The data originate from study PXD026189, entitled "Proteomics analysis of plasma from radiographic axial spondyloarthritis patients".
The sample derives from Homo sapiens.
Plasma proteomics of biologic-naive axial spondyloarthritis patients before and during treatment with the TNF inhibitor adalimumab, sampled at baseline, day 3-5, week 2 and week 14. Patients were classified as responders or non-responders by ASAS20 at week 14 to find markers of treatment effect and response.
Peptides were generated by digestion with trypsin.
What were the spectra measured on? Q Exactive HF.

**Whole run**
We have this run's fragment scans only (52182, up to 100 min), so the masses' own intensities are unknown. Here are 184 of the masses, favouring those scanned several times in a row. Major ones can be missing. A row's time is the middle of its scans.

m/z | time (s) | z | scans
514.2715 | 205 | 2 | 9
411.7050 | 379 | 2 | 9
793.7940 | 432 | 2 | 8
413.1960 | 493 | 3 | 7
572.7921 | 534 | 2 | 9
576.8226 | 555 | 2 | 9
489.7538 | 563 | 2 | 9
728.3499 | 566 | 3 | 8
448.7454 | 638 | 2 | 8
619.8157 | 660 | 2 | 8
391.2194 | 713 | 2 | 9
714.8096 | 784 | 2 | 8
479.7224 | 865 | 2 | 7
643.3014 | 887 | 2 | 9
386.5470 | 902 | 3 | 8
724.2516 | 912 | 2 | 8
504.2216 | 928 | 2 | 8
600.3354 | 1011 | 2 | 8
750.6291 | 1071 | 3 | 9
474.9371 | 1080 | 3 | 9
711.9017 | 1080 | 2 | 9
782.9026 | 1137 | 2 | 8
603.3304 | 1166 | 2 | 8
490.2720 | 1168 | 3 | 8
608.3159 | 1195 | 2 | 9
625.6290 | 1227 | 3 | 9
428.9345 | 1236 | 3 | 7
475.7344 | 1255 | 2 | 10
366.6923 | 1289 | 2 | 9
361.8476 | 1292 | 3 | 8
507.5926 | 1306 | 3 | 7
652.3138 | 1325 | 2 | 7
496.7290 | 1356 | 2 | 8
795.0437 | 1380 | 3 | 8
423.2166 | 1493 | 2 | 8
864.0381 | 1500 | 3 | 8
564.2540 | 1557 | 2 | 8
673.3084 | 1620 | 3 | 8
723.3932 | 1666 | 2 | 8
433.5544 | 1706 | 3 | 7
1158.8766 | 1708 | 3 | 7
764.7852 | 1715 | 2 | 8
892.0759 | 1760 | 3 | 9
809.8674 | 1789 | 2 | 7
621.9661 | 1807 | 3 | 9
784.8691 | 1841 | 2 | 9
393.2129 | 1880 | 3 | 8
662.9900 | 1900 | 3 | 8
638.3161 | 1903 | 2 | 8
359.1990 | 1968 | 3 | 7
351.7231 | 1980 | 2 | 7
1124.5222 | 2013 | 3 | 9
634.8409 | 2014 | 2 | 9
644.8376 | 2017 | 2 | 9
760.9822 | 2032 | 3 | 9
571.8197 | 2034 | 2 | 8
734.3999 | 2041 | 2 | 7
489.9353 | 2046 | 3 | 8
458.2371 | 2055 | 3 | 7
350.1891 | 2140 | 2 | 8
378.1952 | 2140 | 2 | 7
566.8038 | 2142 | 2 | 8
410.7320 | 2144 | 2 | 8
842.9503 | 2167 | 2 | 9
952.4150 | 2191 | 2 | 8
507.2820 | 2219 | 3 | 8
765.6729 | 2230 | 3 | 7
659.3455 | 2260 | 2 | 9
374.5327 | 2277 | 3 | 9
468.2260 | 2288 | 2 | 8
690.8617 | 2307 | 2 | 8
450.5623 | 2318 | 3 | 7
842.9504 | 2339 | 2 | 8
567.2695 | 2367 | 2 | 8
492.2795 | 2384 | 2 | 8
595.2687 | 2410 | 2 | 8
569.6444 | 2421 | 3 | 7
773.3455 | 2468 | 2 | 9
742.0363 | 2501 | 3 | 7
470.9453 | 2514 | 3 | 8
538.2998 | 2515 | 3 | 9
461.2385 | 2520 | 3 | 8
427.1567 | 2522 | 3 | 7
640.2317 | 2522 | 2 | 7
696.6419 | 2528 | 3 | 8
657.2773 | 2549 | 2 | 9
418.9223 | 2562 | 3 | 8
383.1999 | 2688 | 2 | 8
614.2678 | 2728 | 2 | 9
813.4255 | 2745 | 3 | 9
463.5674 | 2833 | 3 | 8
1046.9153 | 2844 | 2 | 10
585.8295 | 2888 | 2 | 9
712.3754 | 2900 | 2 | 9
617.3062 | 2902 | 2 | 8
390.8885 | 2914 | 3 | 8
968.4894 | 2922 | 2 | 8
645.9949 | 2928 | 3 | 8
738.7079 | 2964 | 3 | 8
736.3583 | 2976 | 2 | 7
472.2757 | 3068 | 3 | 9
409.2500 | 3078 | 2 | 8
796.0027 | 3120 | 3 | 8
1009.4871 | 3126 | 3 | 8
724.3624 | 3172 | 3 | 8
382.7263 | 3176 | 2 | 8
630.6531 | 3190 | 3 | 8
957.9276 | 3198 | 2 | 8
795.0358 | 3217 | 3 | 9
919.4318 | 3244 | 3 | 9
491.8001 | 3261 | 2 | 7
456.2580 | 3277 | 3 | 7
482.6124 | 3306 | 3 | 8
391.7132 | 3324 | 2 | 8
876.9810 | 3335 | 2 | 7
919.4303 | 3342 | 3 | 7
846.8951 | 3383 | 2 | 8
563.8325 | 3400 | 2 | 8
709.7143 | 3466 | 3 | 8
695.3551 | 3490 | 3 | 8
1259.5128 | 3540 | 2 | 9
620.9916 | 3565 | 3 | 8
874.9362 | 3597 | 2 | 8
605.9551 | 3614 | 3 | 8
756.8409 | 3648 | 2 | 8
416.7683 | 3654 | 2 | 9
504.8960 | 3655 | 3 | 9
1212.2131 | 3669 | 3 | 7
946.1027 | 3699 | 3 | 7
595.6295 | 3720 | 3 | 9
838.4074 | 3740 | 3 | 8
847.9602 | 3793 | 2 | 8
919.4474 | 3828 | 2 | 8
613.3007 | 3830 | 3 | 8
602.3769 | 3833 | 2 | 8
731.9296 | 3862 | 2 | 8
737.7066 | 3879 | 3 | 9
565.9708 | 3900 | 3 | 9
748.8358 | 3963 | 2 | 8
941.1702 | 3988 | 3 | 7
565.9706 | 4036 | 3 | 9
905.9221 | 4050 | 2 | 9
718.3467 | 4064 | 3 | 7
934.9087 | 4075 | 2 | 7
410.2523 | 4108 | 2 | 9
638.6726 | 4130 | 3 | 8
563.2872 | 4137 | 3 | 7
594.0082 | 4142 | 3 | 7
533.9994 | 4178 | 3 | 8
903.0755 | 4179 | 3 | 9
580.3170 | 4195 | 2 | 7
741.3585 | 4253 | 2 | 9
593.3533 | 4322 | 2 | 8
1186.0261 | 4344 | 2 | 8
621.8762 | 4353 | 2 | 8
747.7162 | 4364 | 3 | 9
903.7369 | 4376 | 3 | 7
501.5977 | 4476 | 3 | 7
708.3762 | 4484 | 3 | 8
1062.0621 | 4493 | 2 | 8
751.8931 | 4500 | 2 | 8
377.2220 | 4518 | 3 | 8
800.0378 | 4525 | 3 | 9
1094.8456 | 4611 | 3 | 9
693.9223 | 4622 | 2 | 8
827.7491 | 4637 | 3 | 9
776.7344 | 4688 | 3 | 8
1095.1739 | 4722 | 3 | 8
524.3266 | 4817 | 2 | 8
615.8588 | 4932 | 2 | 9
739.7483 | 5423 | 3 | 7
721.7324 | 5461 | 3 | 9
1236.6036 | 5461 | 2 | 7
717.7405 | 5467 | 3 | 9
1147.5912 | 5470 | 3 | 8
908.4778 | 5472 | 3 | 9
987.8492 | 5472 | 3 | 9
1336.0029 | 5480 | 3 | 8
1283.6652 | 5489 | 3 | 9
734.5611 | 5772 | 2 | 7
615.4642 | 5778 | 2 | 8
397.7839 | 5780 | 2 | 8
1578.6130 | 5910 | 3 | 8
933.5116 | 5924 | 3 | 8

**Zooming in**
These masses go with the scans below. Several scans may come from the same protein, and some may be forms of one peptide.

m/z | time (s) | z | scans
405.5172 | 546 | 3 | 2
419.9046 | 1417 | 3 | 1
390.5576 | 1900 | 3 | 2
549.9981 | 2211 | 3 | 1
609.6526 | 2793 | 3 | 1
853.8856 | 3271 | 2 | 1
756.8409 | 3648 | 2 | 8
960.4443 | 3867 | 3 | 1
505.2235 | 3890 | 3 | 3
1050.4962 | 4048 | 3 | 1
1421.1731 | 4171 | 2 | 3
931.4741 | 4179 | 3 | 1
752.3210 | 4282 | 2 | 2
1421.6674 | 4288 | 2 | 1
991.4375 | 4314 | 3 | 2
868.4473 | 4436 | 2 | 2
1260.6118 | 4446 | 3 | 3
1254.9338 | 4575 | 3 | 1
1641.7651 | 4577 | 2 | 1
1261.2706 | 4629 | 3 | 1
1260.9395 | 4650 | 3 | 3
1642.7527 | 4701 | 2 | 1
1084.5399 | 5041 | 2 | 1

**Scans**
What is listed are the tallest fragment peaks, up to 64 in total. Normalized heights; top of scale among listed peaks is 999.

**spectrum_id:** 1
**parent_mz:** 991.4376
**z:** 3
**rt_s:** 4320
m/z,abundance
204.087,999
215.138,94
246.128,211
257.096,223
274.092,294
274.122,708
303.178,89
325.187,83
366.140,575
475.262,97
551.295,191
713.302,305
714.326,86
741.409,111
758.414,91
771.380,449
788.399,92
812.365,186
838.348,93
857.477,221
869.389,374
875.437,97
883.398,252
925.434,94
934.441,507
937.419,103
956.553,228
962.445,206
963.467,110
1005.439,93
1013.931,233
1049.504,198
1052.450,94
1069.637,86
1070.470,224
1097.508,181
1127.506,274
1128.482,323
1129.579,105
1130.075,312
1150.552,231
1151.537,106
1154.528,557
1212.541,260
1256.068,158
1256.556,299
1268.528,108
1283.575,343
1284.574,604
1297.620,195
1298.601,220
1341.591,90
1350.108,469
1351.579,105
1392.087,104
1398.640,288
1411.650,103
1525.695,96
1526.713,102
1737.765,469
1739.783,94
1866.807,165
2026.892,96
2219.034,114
Best candidate: LC[Carbamidomethyl]MGSGLNLC[Carbamidomethyl]EPN[Deamidated]NKEGYYGYTGAFR
Probability correct: 55%
Other contenders: LC[Carbamidomethyl]MGSGLNLC[Carbamidomethyl]EPNN[Deamidated]KEGYYGYTGAFR - 45%
Interpreted peaks (first sequence):
551.295: y5+
771.380: y7+
934.441: y8+
1097.508: y9+
1154.528: y10+
1283.575: y11+
1411.650: y12+
1525.695: y13+
1737.765: y15+
869.389: y15++
1866.807: y16+
2026.892: y17+
1013.931: y17++
1070.470: y18++
1127.506: y19++
1212.541: y21++
1256.068: y22++
1284.574: y23++
1350.108: y24++
274.122: b2+
812.365: y14-NH3++
1005.439: y17-NH3++
1341.591: y24-NH3++
246.128: a2+

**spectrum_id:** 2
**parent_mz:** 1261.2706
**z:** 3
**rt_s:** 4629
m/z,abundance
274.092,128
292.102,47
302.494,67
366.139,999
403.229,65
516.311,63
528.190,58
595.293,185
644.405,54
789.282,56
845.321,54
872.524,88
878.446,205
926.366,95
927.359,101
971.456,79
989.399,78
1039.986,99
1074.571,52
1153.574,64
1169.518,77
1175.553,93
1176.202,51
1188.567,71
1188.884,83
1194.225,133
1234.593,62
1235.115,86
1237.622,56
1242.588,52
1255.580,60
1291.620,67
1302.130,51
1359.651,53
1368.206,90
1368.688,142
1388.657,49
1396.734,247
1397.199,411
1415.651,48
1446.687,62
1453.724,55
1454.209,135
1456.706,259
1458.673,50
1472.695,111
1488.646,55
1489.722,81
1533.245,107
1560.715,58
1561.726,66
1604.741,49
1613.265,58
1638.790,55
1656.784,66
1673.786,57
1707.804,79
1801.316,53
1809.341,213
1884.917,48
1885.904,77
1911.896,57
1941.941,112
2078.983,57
Best candidate: SLGPNSC[Carbamidomethyl]SAN[Deamidated]GPGLYLIHGPNLYC[Carbamidomethyl]YSDVEKLNAAK picked at isotope +1
Probability correct: 85%
Interpreted peaks:
403.229: y4+
516.311: y5+
644.405: y6+
872.524: y8+
1074.571: y10+
1237.622: y11+
1560.715: y13+
1673.786: y14+
1884.917: y16+
1941.941: y17+
971.456: y17++
2078.983: y18+
1039.986: y18++
1234.593: y21++
1368.206: y24++
1396.734: y25++
1454.209: y26++
1489.722: y27++
1533.245: y28++
1613.265: y29++
1656.784: y30++
1194.225: y33+++
989.399: b10+
1359.651: y24-NH3++
1604.741: y29-NH3++
1809.341: b34-NH3++
1561.726: y13+ isotope
1885.904: y16+ isotope

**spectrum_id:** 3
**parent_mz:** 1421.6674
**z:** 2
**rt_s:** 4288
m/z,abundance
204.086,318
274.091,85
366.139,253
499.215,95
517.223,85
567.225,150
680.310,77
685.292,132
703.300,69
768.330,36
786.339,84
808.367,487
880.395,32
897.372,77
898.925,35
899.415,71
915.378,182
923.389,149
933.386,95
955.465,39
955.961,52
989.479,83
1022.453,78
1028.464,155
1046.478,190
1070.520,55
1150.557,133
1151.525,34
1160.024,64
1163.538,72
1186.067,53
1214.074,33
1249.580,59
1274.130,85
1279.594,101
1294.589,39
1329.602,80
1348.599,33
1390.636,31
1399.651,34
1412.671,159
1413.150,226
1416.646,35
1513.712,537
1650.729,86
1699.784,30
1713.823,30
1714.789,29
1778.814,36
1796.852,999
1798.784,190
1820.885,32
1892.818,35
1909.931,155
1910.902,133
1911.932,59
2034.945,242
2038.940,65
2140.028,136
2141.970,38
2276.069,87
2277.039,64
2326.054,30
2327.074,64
Best candidate: SGAQ[Deamidated]ATWTELPWPHEKVDGALC[Carbamidomethyl]MEK
Probability correct: 95%
Interpreted peaks:
567.225: y4+
680.310: y5+
808.367: y7+
923.389: y8+
1022.453: y9+
1150.557: y10+
1279.594: y11+
1416.646: y12+
1513.712: y13+
1699.784: y14+
1796.852: y15+
898.925: y15++
1909.931: y16+
955.465: y16++
2038.940: y17+
2140.028: y18+
1070.520: y18++
2326.054: y19+
1163.538: y19++
1214.074: y20++
1249.580: y21++
517.223: b6+
703.300: b7+
933.386: b9+
1046.478: b10+
1329.602: b12+
1820.885: b16+
2034.945: b18+
2276.069: b21+
1348.599: b24++
1399.651: y12-NH3+
1778.814: y15-H2O+
499.215: b6-H2O+
685.292: b7-H2O+
786.339: b8-H2O+
915.378: b9-H2O+
1028.464: b10-H2O+
1412.671: p-H2O++
1413.150: p-NH3++
955.961: y16++ isotope
2327.074: y19+ isotope

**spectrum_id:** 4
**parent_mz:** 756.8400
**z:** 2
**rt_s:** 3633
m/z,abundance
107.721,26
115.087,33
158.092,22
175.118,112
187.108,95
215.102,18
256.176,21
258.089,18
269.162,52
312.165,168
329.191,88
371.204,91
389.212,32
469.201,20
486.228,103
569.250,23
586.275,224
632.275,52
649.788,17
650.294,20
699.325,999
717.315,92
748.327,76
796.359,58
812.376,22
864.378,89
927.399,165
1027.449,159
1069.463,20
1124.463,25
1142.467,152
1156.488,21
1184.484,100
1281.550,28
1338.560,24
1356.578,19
Best candidate: DVRDYFMPC[Carbamidomethyl]PGR
Probability correct: 99%
Interpreted peaks:
175.118: y1+
329.191: y3+
586.275: y5+
717.315: y6+
864.378: y7+
1027.449: y8+
1142.467: y9+
649.788: y10++
699.325: y11++
215.102: b2+
371.204: b3+
486.228: b4+
796.359: b6+
927.399: b7+
1184.484: b9+
1281.550: b10+
1338.560: b11+
158.092: y1-NH3+
312.165: y3-NH3+
569.250: y5-NH3+
1124.463: y9-H2O+
469.201: b4-NH3+
187.108: a2+
1156.488: a9+
748.327: p-NH3++
256.176: VR internal
258.089: PC[Carbamidomethyl] internal
650.294: y10++ isotope

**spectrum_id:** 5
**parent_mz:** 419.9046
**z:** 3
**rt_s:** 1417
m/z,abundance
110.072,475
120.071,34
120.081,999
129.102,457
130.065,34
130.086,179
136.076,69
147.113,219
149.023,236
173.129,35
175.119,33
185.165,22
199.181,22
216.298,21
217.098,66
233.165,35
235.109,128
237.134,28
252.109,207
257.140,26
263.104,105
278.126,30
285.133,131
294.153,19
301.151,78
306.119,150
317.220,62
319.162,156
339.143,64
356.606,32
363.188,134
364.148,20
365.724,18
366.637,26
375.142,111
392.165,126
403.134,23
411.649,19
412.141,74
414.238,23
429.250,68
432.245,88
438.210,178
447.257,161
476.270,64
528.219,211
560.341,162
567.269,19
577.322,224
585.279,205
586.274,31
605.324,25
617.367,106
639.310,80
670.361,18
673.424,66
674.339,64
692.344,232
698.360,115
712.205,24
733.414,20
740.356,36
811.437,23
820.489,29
Best candidate: HNSVFLIKGDK
Probability correct: 99%
Interpreted peaks:
147.113: y1+
319.162: y3+
447.257: y4+
560.341: y5+
673.424: y6+
820.489: y7+
252.109: b2+
339.143: b3+
438.210: b4+
585.279: b5+
698.360: b6+
811.437: b7+
129.102: y1-H2O+
130.086: y1-NH3+
301.151: y3-H2O+
429.250: y4-H2O+
567.269: b5-H2O+
414.238: IKGD internal
110.072: imm. H
120.081: imm. F

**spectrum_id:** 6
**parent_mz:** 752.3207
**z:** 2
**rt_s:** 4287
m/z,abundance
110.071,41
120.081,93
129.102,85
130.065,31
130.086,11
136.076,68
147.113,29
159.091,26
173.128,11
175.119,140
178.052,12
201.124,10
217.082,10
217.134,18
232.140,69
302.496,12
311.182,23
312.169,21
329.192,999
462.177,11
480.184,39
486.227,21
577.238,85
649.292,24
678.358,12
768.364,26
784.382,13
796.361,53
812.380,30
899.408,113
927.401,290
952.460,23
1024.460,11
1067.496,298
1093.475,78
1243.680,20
Relative to scan 4, the neutral mass is about 9.04 Da lighter. Recurring here: that scan's b4+, b6+, b7+, y1+ and y3+. Moved by the same mass: scan 4's y5+ to 577.238.
Best candidate: DVRDYFMPC[Trioxidation]PGR
Probability correct: 90%
Interpreted peaks:
175.119: y1+
232.140: y2+
329.192: y3+
480.184: y4+
577.238: y5+
486.227: b4+
649.292: b5+
796.361: b6+
927.401: b7+
1024.460: b8+
311.182: y3-H2O+
312.169: y3-NH3+
462.177: y4-H2O+
768.364: a6+
899.408: a7+
120.081: imm. F
136.076: imm. Y

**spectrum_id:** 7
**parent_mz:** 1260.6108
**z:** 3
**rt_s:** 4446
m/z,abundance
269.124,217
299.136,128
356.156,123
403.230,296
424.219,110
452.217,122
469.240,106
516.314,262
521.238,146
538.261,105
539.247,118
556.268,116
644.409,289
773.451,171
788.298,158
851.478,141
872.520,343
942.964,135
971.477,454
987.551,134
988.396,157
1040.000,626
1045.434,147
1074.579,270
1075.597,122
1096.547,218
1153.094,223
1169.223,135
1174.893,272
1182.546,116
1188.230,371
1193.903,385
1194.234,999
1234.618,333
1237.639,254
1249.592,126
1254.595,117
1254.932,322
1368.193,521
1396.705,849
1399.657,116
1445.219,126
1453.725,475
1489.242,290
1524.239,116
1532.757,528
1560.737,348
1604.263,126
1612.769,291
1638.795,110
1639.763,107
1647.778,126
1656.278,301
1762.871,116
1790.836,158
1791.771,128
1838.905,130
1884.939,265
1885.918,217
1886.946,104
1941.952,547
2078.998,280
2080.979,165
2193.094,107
Best candidate: SLGPNSC[Carbamidomethyl]SANGPGLYLIHGPNLYC[Carbamidomethyl]YSDVEKLNAAK
Probability correct: 99%
Interpreted peaks:
403.230: y4+
516.314: y5+
644.409: y6+
773.451: y7+
872.520: y8+
987.551: y9+
1074.579: y10+
1237.639: y11+
1560.737: y13+
1884.939: y16+
942.964: y16++
1941.952: y17+
971.477: y17++
2078.998: y18+
1040.000: y18++
1096.547: y19++
1153.094: y20++
1234.618: y21++
1368.193: y24++
1396.705: y25++
1453.725: y26++
1489.242: y27++
1532.757: y28++
1612.769: y29++
1656.278: y30++
1174.893: y32+++
1193.903: y33+++
469.240: b5+
556.268: b6+
1045.434: b11+
1838.905: b18+
1445.219: y26-NH3++
1524.239: y28-NH3++
1604.263: y29-NH3++
1647.778: y30-NH3++
452.217: b5-NH3+
538.261: b6-H2O+
539.247: b6-NH3+
1254.595: p-H2O+++
1254.932: p-NH3+++
269.124: GPN internal
299.136: PNS internal
356.156: GPNS internal
1194.234: y33+++ isotope

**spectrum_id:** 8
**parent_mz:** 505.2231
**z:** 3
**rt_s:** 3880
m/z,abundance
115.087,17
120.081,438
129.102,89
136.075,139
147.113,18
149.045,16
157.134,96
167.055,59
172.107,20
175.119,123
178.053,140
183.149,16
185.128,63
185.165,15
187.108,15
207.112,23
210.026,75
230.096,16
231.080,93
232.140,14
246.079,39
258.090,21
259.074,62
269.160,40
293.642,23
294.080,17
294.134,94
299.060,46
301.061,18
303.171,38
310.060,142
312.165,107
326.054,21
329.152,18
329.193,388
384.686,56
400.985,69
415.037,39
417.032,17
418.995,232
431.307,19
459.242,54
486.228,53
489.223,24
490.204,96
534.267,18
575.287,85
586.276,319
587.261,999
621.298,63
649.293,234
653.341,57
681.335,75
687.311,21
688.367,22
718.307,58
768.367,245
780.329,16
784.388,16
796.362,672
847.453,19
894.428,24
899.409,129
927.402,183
Best candidate: not identified

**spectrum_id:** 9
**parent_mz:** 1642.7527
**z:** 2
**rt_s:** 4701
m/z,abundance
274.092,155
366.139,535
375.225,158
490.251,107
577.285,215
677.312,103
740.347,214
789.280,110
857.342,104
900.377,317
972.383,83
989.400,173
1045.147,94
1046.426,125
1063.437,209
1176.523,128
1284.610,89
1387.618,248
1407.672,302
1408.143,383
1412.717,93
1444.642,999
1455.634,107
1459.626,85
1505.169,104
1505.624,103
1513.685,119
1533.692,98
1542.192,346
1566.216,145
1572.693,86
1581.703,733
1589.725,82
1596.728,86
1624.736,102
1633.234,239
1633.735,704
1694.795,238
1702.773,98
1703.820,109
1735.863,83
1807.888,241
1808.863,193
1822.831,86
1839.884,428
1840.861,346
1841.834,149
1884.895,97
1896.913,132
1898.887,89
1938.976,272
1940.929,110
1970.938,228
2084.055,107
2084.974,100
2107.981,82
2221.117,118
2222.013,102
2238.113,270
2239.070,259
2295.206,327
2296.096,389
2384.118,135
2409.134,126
Best candidate: SLGPNSC[Carbamidomethyl]SAN[Deamidated]GPGLYLIHGPNLYC[Carbamidomethyl]YSDVEK picked at isotope +1
Probability correct: 90%
Interpreted peaks:
375.225: y3+
490.251: y4+
577.285: y5+
740.347: y6+
900.377: y7+
1063.437: y8+
1176.523: y9+
1387.618: y11+
1444.642: y12+
1581.703: y13+
1694.795: y14+
1807.888: y15+
1970.938: y16+
2084.055: y17+
2238.113: y19+
1284.610: y23++
1408.143: y25++
1513.685: y27++
1542.192: y28++
989.400: b10+
1046.426: b11+
1589.725: b16+
1839.884: b18+
1896.913: b19+
2107.981: b21+
2384.118: b23+
1505.169: y27-NH3++
1533.692: y28-NH3++
857.342: b9-NH3+
972.383: b10-NH3+
1459.626: b15-NH3+
1572.693: b16-NH3+
1822.831: b18-NH3+
1633.234: p-H2O++
1633.735: p-NH3++

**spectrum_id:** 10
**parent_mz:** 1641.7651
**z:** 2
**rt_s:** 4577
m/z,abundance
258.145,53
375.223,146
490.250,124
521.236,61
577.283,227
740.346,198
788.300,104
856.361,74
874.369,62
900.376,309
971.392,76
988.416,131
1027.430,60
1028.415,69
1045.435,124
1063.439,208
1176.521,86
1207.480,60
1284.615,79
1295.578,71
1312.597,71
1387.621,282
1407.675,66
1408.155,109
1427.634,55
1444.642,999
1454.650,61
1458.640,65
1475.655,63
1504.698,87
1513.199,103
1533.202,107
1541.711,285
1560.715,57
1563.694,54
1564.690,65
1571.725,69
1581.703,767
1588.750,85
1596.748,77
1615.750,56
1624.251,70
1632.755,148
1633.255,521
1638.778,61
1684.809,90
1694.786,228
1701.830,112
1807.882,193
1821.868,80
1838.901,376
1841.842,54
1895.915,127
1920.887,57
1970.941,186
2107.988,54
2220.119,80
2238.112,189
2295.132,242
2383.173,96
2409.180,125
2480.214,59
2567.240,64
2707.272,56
Against scan 7, the neutral mass is about 497.29 Da lighter. Shared peaks include that scan's b11+ and b18+. Moved by the same mass: scan 7's y8+ to 375.223 (y3+ here), y9+ to 490.250 (y4+ here), y10+ to 577.283 (y5+ here), y11+ to 740.346 (y6+ here), y13+ to 1063.439 (y8+ here).
Best candidate: SLGPNSC[Carbamidomethyl]SANGPGLYLIHGPNLYC[Carbamidomethyl]YSDVEK
Probability correct: 99%
Interpreted peaks:
375.223: y3+
490.250: y4+
577.283: y5+
740.346: y6+
900.376: y7+
1063.439: y8+
1176.521: y9+
1387.621: y11+
1444.642: y12+
1581.703: y13+
1694.786: y14+
1807.882: y15+
1970.941: y16+
2238.112: y19+
2295.132: y20+
2409.180: y21+
2480.214: y22+
2567.240: y23+
1513.199: y27++
1541.711: y28++
258.145: b3+
874.369: b9+
988.416: b10+
1045.435: b11+
1312.597: b14+
1475.655: b15+
1588.750: b16+
1701.830: b17+
1838.901: b18+
1895.915: b19+
2220.119: b22+
2383.173: b23+
1454.650: b27++
1427.634: y12-NH3+
1563.694: y13-H2O+
1564.690: y13-NH3+
1504.698: y27-NH3++
1533.202: y28-NH3++
856.361: b9-H2O+
971.392: b10-NH3+
1027.430: b11-H2O+
1028.415: b11-NH3+
1295.578: b14-NH3+
1458.640: b15-NH3+
1571.725: b16-NH3+
1684.809: b17-NH3+
1821.868: b18-NH3+
1632.755: p-H2O++
1633.255: p-NH3++

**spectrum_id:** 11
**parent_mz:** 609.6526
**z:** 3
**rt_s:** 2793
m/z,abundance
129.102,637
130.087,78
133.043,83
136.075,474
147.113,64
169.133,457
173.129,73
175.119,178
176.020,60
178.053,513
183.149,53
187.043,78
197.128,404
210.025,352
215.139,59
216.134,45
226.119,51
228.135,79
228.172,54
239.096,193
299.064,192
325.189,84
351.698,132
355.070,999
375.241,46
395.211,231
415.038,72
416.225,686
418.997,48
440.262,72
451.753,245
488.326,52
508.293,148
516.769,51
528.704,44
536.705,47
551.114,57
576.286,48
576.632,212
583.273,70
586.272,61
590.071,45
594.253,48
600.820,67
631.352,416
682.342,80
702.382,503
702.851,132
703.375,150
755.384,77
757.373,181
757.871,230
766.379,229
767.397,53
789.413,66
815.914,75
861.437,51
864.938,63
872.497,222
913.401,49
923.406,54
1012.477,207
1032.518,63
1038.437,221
Best candidate: VPVQEELC[Carbamidomethyl]GLASKPGSR
Probability correct: 99%
Interpreted peaks:
175.119: y1+
416.225: y4+
631.352: y6+
702.382: y7+
351.698: y7++
872.497: y9+
1032.518: y10+
516.769: y10++
766.379: y14++
815.914: y15++
576.632: y16+++
197.128: b2+
682.342: b6+
1012.477: b9+
757.373: y14-H2O++
757.871: y14-NH3++
169.133: a2+
325.189: PVQ internal
583.273: PVQEE internal
133.043: imm. C(cam)

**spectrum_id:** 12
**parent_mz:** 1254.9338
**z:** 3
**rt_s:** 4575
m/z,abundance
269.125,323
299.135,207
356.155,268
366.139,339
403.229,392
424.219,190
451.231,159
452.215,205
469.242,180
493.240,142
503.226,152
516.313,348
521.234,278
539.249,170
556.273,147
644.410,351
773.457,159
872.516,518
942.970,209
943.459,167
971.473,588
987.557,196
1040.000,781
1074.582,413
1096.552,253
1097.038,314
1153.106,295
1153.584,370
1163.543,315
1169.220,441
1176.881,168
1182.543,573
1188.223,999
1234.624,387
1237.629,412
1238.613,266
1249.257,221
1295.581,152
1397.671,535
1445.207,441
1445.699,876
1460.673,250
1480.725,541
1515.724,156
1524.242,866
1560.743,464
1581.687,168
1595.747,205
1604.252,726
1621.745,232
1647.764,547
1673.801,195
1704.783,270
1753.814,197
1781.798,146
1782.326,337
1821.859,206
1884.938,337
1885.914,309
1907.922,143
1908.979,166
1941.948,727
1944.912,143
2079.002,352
Against scan 7, the neutral mass is about 17.03 Da lighter. The peaks in common include that scan's y16++, y17+, y17++, y18+, y18++, y19++, y20++ and y21++. Moved by the same mass, divided by the ion's charge: scan 7's b18+ to 1821.859, y26++ to 1445.207, y27++ to 1480.725, y28++ to 1524.242, y29++ to 1604.252.
Best candidate: SLGPNSC[Carbamidomethyl]SAN[Ammonia-loss]GPGLYLIHGPNLYC[Carbamidomethyl]YSDVEKLNAAK
Probability correct: 70%
Interpreted peaks:
403.229: y4+
516.313: y5+
644.410: y6+
773.457: y7+
872.516: y8+
987.557: y9+
1074.582: y10+
1237.629: y11+
1397.671: y12+
1560.743: y13+
1673.801: y14+
1884.938: y16+
942.970: y16++
1941.948: y17+
971.473: y17++
2079.002: y18+
1040.000: y18++
1096.552: y19++
1153.106: y20++
1234.624: y21++
1445.207: y26++
1480.725: y27++
1524.242: y28++
1604.252: y29++
1647.764: y30++
1704.783: y31++
1169.220: y32+++
1188.223: y33+++
469.242: b5+
556.273: b6+
1295.581: b14+
1821.859: b18+
1515.724: y28-NH3++
1595.747: y29-NH3++
451.231: b5-H2O+
452.215: b5-NH3+
539.249: b6-NH3+
1249.257: p-NH3+++
269.125: GPN internal
299.135: PNS internal
356.155: GPNS internal
1445.699: y26++ isotope

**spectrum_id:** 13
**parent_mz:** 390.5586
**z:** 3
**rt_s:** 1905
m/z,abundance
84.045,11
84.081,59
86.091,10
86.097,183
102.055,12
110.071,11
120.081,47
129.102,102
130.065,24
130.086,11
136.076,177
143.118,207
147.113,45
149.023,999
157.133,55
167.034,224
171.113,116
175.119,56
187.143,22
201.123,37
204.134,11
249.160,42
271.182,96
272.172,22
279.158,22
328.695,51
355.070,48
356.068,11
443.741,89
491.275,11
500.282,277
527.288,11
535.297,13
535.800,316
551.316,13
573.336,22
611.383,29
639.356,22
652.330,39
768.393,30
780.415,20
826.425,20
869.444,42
Best candidate: VALTEDRLPR
Probability correct: 99%
Interpreted peaks:
175.119: y1+
272.172: y2+
271.182: y4++
328.695: y5++
443.741: y7++
500.282: y8++
535.800: y9++
171.113: b2+
639.356: y5-NH3+
869.444: y7-NH3+
491.275: y8-H2O++
527.288: y9-NH3++
768.393: b7-NH3+
143.118: a2+
84.045: imm. E-H2O
86.097: imm. L/I
102.055: imm. E

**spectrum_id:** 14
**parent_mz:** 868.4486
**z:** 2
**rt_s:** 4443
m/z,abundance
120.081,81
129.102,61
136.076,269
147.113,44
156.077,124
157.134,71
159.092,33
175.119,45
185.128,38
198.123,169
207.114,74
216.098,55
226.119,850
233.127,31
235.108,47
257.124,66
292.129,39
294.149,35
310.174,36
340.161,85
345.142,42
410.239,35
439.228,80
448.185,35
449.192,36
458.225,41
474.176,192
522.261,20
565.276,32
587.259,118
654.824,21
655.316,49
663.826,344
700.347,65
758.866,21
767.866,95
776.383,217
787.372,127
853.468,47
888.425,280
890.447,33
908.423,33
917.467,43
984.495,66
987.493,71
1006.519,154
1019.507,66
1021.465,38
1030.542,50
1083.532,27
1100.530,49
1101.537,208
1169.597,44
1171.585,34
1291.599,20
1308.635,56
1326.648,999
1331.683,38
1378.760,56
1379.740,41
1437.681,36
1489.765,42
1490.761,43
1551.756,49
Best candidate: ALPQPQNVTSLLGC[Carbamidomethyl]TH
Probability correct: 90%
Interpreted peaks:
156.077: y1+
257.124: y2+
474.176: y4+
587.259: y5+
700.347: y6+
787.372: y7+
888.425: y8+
987.493: y9+
1101.537: y10+
1326.648: y12+
663.826: y12++
1551.756: y14+
776.383: y14++
185.128: b2+
410.239: b4+
1083.532: y10-H2O+
1308.635: y12-H2O+
654.824: y12-H2O++
655.316: y12-NH3++
1437.681: y13-NH3+
767.866: y14-NH3++
1019.507: b10-NH3+
157.134: a2+
198.123: PQ-CO internal
226.119: PQ internal
340.161: PQN internal
439.228: PQNV internal
565.276: PQPQN internal

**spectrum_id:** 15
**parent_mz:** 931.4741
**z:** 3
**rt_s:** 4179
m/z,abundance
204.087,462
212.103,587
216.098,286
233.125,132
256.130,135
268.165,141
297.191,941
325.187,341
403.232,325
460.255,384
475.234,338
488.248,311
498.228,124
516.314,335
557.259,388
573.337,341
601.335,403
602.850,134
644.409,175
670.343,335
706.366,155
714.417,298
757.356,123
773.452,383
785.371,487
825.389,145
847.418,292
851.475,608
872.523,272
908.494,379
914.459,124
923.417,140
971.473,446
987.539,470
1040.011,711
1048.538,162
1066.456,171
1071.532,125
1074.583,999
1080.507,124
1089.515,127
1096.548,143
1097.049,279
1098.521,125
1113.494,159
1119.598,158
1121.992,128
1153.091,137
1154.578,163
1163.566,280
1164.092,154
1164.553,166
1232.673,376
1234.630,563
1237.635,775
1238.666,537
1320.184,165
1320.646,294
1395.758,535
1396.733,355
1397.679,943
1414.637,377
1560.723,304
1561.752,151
Relative to scan 7, this peptide measures about 987.41 Da lighter. Shared peaks include that scan's y10+, y11+, y13+, y17++, y18++, y19++, y20++ and y21++. Shifted by that mass: scan 7's b18+ to 851.475 (b8+ here).
Best candidate: GPGLYLIHGPNLYC[Carbamidomethyl]YSDVEKLNAAK
Probability correct: 99%
Interpreted peaks:
403.232: y4+
516.314: y5+
644.409: y6+
773.452: y7+
872.523: y8+
987.539: y9+
1074.583: y10+
1237.635: y11+
1397.679: y12+
1560.723: y13+
971.473: y17++
1040.011: y18++
1096.548: y19++
1153.091: y20++
1234.630: y21++
212.103: b3+
325.187: b4+
488.248: b5+
601.335: b6+
714.417: b7+
851.475: b8+
908.494: b9+
1119.598: b11+
1232.673: b12+
1395.758: b13+
297.191: a4+
460.255: a5+
573.337: a6+
268.165: PGL internal
1097.049: y19++ isotope

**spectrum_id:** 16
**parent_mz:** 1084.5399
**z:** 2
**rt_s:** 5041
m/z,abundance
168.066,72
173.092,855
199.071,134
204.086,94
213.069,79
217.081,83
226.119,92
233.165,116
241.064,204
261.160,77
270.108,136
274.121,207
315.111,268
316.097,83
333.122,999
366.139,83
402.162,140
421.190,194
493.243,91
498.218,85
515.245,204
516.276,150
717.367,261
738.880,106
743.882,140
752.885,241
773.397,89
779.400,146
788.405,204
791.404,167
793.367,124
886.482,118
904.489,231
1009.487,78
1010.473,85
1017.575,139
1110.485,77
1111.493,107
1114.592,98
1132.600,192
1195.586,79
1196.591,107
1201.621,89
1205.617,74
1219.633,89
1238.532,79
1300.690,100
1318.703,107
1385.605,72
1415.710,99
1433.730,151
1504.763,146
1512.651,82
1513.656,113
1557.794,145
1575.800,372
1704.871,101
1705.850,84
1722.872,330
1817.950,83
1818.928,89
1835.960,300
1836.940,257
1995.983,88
Best candidate: EVGTPHGIILDSVDAAFIC[Carbamidomethyl]PG
Probability correct: 99%
Interpreted peaks:
173.092: y2+
333.122: y3+
791.404: b8+
904.489: b9+
1017.575: b10+
1132.600: b11+
1219.633: b12+
1318.703: b13+
1433.730: b14+
717.367: b14++
1504.763: b15+
752.885: b15++
1575.800: b16+
788.405: b16++
1722.872: b17+
1835.960: b18+
1995.983: b19+
315.111: y3-H2O+
773.397: b8-H2O+
886.482: b9-H2O+
1114.592: b11-H2O+
1201.621: b12-H2O+
1300.690: b13-H2O+
1415.710: b14-H2O+
743.882: b15-H2O++
1557.794: b16-H2O+
779.400: b16-H2O++
1704.871: b17-H2O+
1817.950: b18-H2O+
233.165: FI-CO internal
261.160: FI internal
274.121: IC[Carbamidomethyl] internal
421.190: FIC[Carbamidomethyl] internal

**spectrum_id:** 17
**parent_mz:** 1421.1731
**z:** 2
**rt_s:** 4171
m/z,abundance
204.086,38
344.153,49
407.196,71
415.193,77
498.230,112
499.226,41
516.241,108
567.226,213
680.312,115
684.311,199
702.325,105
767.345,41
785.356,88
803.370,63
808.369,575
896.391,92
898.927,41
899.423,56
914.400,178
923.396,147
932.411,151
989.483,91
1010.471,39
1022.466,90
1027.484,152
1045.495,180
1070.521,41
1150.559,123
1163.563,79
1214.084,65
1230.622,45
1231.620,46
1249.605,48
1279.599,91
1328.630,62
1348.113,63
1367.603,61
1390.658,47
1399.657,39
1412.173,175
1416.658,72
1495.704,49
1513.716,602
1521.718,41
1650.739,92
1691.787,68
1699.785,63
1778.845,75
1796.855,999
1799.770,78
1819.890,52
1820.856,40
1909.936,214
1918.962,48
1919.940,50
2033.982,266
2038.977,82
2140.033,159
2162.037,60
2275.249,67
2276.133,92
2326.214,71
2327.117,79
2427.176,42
Relative to scan 3, this peptide measures about 0.99 Da lighter. Recurring here: scan 3's y15++, y16+, y17+, y18+, y18++, y19++, y20++ and y21++. Moved by the same mass: scan 3's b6+ to 516.241, b7+ to 702.325, b9+ to 932.411, b10+ to 1045.495, b12+ to 1328.630.
Best candidate: SGAQATWTELPWPHEKVDGALC[Carbamidomethyl]MEK
Probability correct: 99%
Interpreted peaks:
407.196: y3+
567.226: y4+
680.312: y5+
808.369: y7+
923.396: y8+
1022.466: y9+
1150.559: y10+
1279.599: y11+
1416.658: y12+
1513.716: y13+
1699.785: y14+
1796.855: y15+
898.927: y15++
1909.936: y16+
2038.977: y17+
2140.033: y18+
1070.521: y18++
1163.563: y19++
2427.176: y20+
1214.084: y20++
1249.605: y21++
344.153: b4+
415.193: b5+
516.241: b6+
702.325: b7+
803.370: b8+
932.411: b9+
1045.495: b10+
1328.630: b12+
1691.787: b15+
1819.890: b16+
1918.962: b17+
2033.982: b18+
2162.037: b20+
1348.113: b24++
1399.657: y12-NH3+
1495.704: y13-H2O+
1778.845: y15-H2O+
498.230: b6-H2O+
684.311: b7-H2O+
785.356: b8-H2O+
914.400: b9-H2O+
1027.484: b10-H2O+
1412.173: p-H2O++
899.423: y15++ isotope

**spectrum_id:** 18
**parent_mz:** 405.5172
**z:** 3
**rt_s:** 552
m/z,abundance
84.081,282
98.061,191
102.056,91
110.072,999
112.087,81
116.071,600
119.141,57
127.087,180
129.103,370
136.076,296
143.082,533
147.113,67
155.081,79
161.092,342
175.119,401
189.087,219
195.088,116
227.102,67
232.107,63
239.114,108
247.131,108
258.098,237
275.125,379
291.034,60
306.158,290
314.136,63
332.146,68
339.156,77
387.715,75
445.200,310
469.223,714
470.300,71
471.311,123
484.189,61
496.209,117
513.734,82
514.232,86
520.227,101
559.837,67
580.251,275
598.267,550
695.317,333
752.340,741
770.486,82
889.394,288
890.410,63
Best candidate: STHHGPEYMR
Probability correct: 99%
Interpreted peaks:
175.119: y1+
306.158: y2+
469.223: y3+
598.267: y4+
695.317: y5+
752.340: y6+
889.394: y7+
445.200: y7++
513.734: y8++
189.087: b2+
232.107: b4++
520.227: b5+
580.251: y4-H2O+
339.156: y5-H2O++
161.092: a2+
127.087: GP-CO internal
155.081: GP internal
195.088: HG internal
227.102: PE internal
239.114: TH internal
247.131: HH-CO internal
275.125: HH internal
332.146: HHG internal
102.056: imm. E
110.072: imm. H
112.087: imm. R-NH3
136.076: imm. Y
514.232: y8++ isotope

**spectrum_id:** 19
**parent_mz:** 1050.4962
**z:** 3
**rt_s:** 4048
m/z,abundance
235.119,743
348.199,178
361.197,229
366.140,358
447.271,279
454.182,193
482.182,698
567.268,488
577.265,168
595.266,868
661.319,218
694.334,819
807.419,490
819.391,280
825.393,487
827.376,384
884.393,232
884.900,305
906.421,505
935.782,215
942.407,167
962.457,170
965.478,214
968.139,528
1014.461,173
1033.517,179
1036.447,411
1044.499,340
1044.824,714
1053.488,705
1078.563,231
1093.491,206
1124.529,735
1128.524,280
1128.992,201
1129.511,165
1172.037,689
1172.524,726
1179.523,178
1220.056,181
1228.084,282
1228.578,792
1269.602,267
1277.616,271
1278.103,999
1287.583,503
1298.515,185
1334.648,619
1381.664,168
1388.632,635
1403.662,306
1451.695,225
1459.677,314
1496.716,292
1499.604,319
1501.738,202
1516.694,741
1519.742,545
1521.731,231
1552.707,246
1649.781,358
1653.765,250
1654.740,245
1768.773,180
Best candidate: C[Carbamidomethyl]SPHLVLSALTSDN[Deamidated]HGATYAFSGTHYWR
Probability correct: 98%
Interpreted peaks:
361.197: y2+
661.319: y4+
819.391: y6+
906.421: y7+
1053.488: y8+
1124.529: y9+
1287.583: y10+
1388.632: y11+
1459.677: y12+
1516.694: y13+
1653.765: y14+
827.376: y14++
1768.773: y15+
884.900: y15++
942.407: y16++
1036.447: y18++
1128.524: y20++
1172.037: y21++
1228.578: y22++
1278.103: y23++
1334.648: y24++
935.782: y25+++
1451.695: y26++
968.139: y26+++
482.182: b4+
595.266: b5+
694.334: b6+
807.419: b7+
965.478: b9+
1078.563: b10+
1381.664: b13+
1496.716: b14+
1269.602: y10-H2O+
1220.056: y22-NH3++
577.265: b5-H2O+
567.268: a5+
1044.499: p-H2O+++
1044.824: p-NH3+++
235.119: PH internal
447.271: PHLV internal

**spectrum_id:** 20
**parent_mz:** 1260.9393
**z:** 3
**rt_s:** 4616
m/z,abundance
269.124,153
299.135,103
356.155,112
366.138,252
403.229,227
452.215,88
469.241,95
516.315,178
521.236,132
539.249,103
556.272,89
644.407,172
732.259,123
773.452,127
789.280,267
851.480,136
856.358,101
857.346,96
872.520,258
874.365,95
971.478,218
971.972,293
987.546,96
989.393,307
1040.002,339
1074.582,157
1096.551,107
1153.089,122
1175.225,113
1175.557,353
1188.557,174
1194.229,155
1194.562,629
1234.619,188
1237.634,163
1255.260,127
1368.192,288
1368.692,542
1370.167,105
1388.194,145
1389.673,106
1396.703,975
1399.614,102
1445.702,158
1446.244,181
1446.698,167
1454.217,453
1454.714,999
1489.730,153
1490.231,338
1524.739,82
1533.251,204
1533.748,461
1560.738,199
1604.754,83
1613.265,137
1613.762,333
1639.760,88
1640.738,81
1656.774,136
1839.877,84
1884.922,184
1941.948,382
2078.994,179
Compared with scan 7, the neutral mass is about 0.99 Da heavier. Shared peaks include that scan's y17++, y18+, y18++, y19++, y20++, y21++, y24++ and y25++. Shifted by that mass, divided by the ion's charge: scan 7's b18+ to 1839.877, y26++ to 1454.217, y27++ to 1489.730, y28++ to 1533.251, y29++ to 1613.265.
Best candidate: SLGPNSC[Carbamidomethyl]SAN[Deamidated]GPGLYLIHGPNLYC[Carbamidomethyl]YSDVEKLNAAK
Probability correct: 99%
Interpreted peaks:
403.229: y4+
516.315: y5+
644.407: y6+
773.452: y7+
872.520: y8+
987.546: y9+
1074.582: y10+
1237.634: y11+
1560.738: y13+
1884.922: y16+
1941.948: y17+
971.478: y17++
2078.994: y18+
1040.002: y18++
1096.551: y19++
1153.089: y20++
1234.619: y21++
1368.192: y24++
1396.703: y25++
1454.217: y26++
1489.730: y27++
1533.251: y28++
1613.265: y29++
1656.774: y30++
1175.225: y32+++
1194.229: y33+++
469.241: b5+
556.272: b6+
874.365: b9+
989.393: b10+
1839.877: b18+
1388.194: y25-NH3++
1445.702: y26-NH3++
1524.739: y28-NH3++
1604.754: y29-NH3++
452.215: b5-NH3+
539.249: b6-NH3+
856.358: b9-H2O+
857.346: b9-NH3+
1255.260: p-NH3+++
269.124: GPN internal
299.135: PNS internal
356.155: GPNS internal
971.972: y17++ isotope
1175.557: y32+++ isotope
1194.562: y33+++ isotope
1368.692: y24++ isotope
1454.714: y26++ isotope
1490.231: y27++ isotope
1533.748: y28++ isotope
1613.762: y29++ isotope

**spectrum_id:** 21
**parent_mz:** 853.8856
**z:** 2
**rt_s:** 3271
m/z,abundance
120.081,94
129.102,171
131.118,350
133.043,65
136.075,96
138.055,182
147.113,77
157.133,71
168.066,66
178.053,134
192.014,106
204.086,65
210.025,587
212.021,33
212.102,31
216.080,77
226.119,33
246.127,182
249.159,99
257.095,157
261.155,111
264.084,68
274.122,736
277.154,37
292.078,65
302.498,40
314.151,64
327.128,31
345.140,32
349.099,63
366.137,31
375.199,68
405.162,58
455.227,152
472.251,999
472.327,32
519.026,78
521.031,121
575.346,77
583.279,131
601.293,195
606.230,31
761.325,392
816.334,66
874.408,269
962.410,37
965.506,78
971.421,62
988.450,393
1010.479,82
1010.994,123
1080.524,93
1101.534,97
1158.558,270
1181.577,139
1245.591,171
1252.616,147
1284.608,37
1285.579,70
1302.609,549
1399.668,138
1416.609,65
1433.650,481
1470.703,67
Best candidate: LC[Carbamidomethyl]MGSGLNLC[Carbamidomethyl]EPNNK
Probability correct: 99%
Interpreted peaks:
147.113: y1+
261.155: y2+
375.199: y3+
472.251: y4+
601.293: y5+
761.325: y6+
874.408: y7+
988.450: y8+
1101.534: y9+
1158.558: y10+
1245.591: y11+
1302.609: y12+
1433.650: y13+
274.122: b2+
405.162: b3+
129.102: y1-H2O+
455.227: y4-NH3+
583.279: y5-H2O+
971.421: y8-NH3+
1284.608: y12-H2O+
1285.579: y12-NH3+
816.334: b8-NH3+
246.127: a2+
212.102: PN internal
264.084: C[Carbamidomethyl]M-CO internal
292.078: C[Carbamidomethyl]M internal
349.099: C[Carbamidomethyl]MG internal
133.043: imm. C(cam)

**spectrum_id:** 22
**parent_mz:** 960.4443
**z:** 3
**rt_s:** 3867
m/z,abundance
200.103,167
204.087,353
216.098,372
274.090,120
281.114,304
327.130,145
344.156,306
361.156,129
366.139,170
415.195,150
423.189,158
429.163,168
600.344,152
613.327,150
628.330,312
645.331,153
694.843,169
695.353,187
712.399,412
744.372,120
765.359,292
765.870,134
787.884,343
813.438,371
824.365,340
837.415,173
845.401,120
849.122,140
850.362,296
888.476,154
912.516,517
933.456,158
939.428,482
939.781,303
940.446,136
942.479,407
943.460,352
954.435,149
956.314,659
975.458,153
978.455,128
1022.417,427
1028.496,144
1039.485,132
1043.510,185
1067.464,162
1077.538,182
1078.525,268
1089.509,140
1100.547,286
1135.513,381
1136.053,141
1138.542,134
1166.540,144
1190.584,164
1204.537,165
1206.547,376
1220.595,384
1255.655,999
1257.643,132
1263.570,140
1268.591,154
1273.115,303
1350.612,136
Best candidate: SGAQATWTELPWPHEKVDGALC[Carbamidomethyl]M[Oxidation]EK with a sodium ion in place of a proton (+21.982 Da) (unlocalised)
Probability correct: 40%
Interpreted peaks:
423.189: y3+
824.365: y7+
1166.540: y10+
765.359: y13++
1089.509: y18++
1268.591: y21++
216.098: b3+
344.156: b4+
415.195: b5+
1067.464: b10+
1350.612: b12+
1028.496: b18++
327.130: b4-NH3+
1039.485: a10+
954.435: p-H2O+++

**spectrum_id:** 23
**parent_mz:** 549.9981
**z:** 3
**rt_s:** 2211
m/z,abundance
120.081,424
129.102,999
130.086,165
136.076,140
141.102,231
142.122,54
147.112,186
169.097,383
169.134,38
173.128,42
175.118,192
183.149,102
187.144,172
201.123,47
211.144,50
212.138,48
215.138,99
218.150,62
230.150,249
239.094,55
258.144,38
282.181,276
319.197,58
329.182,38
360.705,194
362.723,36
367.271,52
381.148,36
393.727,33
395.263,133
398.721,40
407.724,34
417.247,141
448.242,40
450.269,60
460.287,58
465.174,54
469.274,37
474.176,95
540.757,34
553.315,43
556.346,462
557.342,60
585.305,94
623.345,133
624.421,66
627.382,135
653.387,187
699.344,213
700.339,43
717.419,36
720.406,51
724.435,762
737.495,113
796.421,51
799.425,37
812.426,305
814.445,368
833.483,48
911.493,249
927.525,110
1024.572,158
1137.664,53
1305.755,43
Best candidate: ITKPALLVLNHETAK
Probability correct: 99%
Interpreted peaks:
147.112: y1+
218.150: y2+
319.197: y3+
448.242: y4+
585.305: y5+
699.344: y6+
812.426: y7+
911.493: y8+
1024.572: y9+
1137.664: y10+
1305.755: y12+
653.387: y12++
717.419: y13++
215.138: b2+
737.495: b7+
129.102: y1-H2O+
130.086: y1-NH3+
201.123: y2-NH3+
187.144: a2+
282.181: PAL internal
395.263: PALL internal

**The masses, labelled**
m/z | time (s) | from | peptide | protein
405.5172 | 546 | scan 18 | STHHGPEYMR | HPX
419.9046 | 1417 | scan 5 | HNSVFLIKGDK | HPX
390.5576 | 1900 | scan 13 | VALTEDRLPR | ADAMTS13
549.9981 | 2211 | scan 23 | ITKPALLVLNHETAK | CETP
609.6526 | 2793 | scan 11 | VPVQEELC[Carbamidomethyl]GLASKPGSR | ADAMTS13
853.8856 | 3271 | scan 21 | LC[Carbamidomethyl]MGSGLNLC[Carbamidomethyl]EPNNK | TF
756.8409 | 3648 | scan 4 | DVRDYFMPC[Carbamidomethyl]PGR | HPX
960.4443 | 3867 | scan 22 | SGAQATWTELPWPHEKVDGALC[Carbamidomethyl]M[Oxidation]EK with a sodium ion in place of a proton (+21.982 Da); the site is not settled (only a guess) | HPX, if the peptide is right
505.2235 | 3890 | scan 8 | unlabelled | -
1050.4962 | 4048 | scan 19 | C[Carbamidomethyl]SPHLVLSALTSDN[Deamidated]HGATYAFSGTHYWR | HPX
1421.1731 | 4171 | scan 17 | SGAQATWTELPWPHEKVDGALC[Carbamidomethyl]MEK | HPX
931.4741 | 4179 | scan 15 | GPGLYLIHGPNLYC[Carbamidomethyl]YSDVEKLNAAK | HPX
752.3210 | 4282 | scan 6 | DVRDYFMPC[Trioxidation]PGR | HPX
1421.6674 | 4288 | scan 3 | SGAQ[Deamidated]ATWTELPWPHEKVDGALC[Carbamidomethyl]MEK | HPX
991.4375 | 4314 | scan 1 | LC[Carbamidomethyl]MGSGLNLC[Carbamidomethyl]EPN[Deamidated]NKEGYYGYTGAFR (site uncertain) | TF
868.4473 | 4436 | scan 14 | ALPQPQNVTSLLGC[Carbamidomethyl]TH | HPX
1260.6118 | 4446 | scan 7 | SLGPNSC[Carbamidomethyl]SANGPGLYLIHGPNLYC[Carbamidomethyl]YSDVEKLNAAK | HPX
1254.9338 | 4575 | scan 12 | SLGPNSC[Carbamidomethyl]SAN[Ammonia-loss]GPGLYLIHGPNLYC[Carbamidomethyl]YSDVEKLNAAK (uncertain) | HPX, if the peptide is right
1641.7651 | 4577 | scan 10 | SLGPNSC[Carbamidomethyl]SANGPGLYLIHGPNLYC[Carbamidomethyl]YSDVEK | HPX
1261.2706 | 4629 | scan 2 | SLGPNSC[Carbamidomethyl]SAN[Deamidated]GPGLYLIHGPNLYC[Carbamidomethyl]YSDVEKLNAAK picked at isotope +1 | HPX
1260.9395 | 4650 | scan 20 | SLGPNSC[Carbamidomethyl]SAN[Deamidated]GPGLYLIHGPNLYC[Carbamidomethyl]YSDVEKLNAAK | HPX
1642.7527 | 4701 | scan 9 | SLGPNSC[Carbamidomethyl]SAN[Deamidated]GPGLYLIHGPNLYC[Carbamidomethyl]YSDVEK picked at isotope +1 | HPX
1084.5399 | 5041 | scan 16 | EVGTPHGIILDSVDAAFIC[Carbamidomethyl]PG | HPX

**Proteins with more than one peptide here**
- Scans 1 and 21: 2 peptides of Serotransferrin (TF, P02787). These scans cover residues 516-541 of its 698 residues.
- Scans 2, 3, 4, 5, 6, 7, 9, 10, 14, 15, 16, 17, 18, 19 and 20: 10 peptides of Hemopexin (HPX, P02790). These scans cover residues 105-115, 223-234, 247-284, 348-368 and 387-462 of its 462 residues. Scans 12 and 22 may belong here too.
- Scans 11 and 13: 2 peptides of A disintegrin and metalloproteinase with thrombospondin motifs 13 (ADAMTS13, Q76LX8). These scans cover residues 630-639 and 926-942 of its 1427 residues.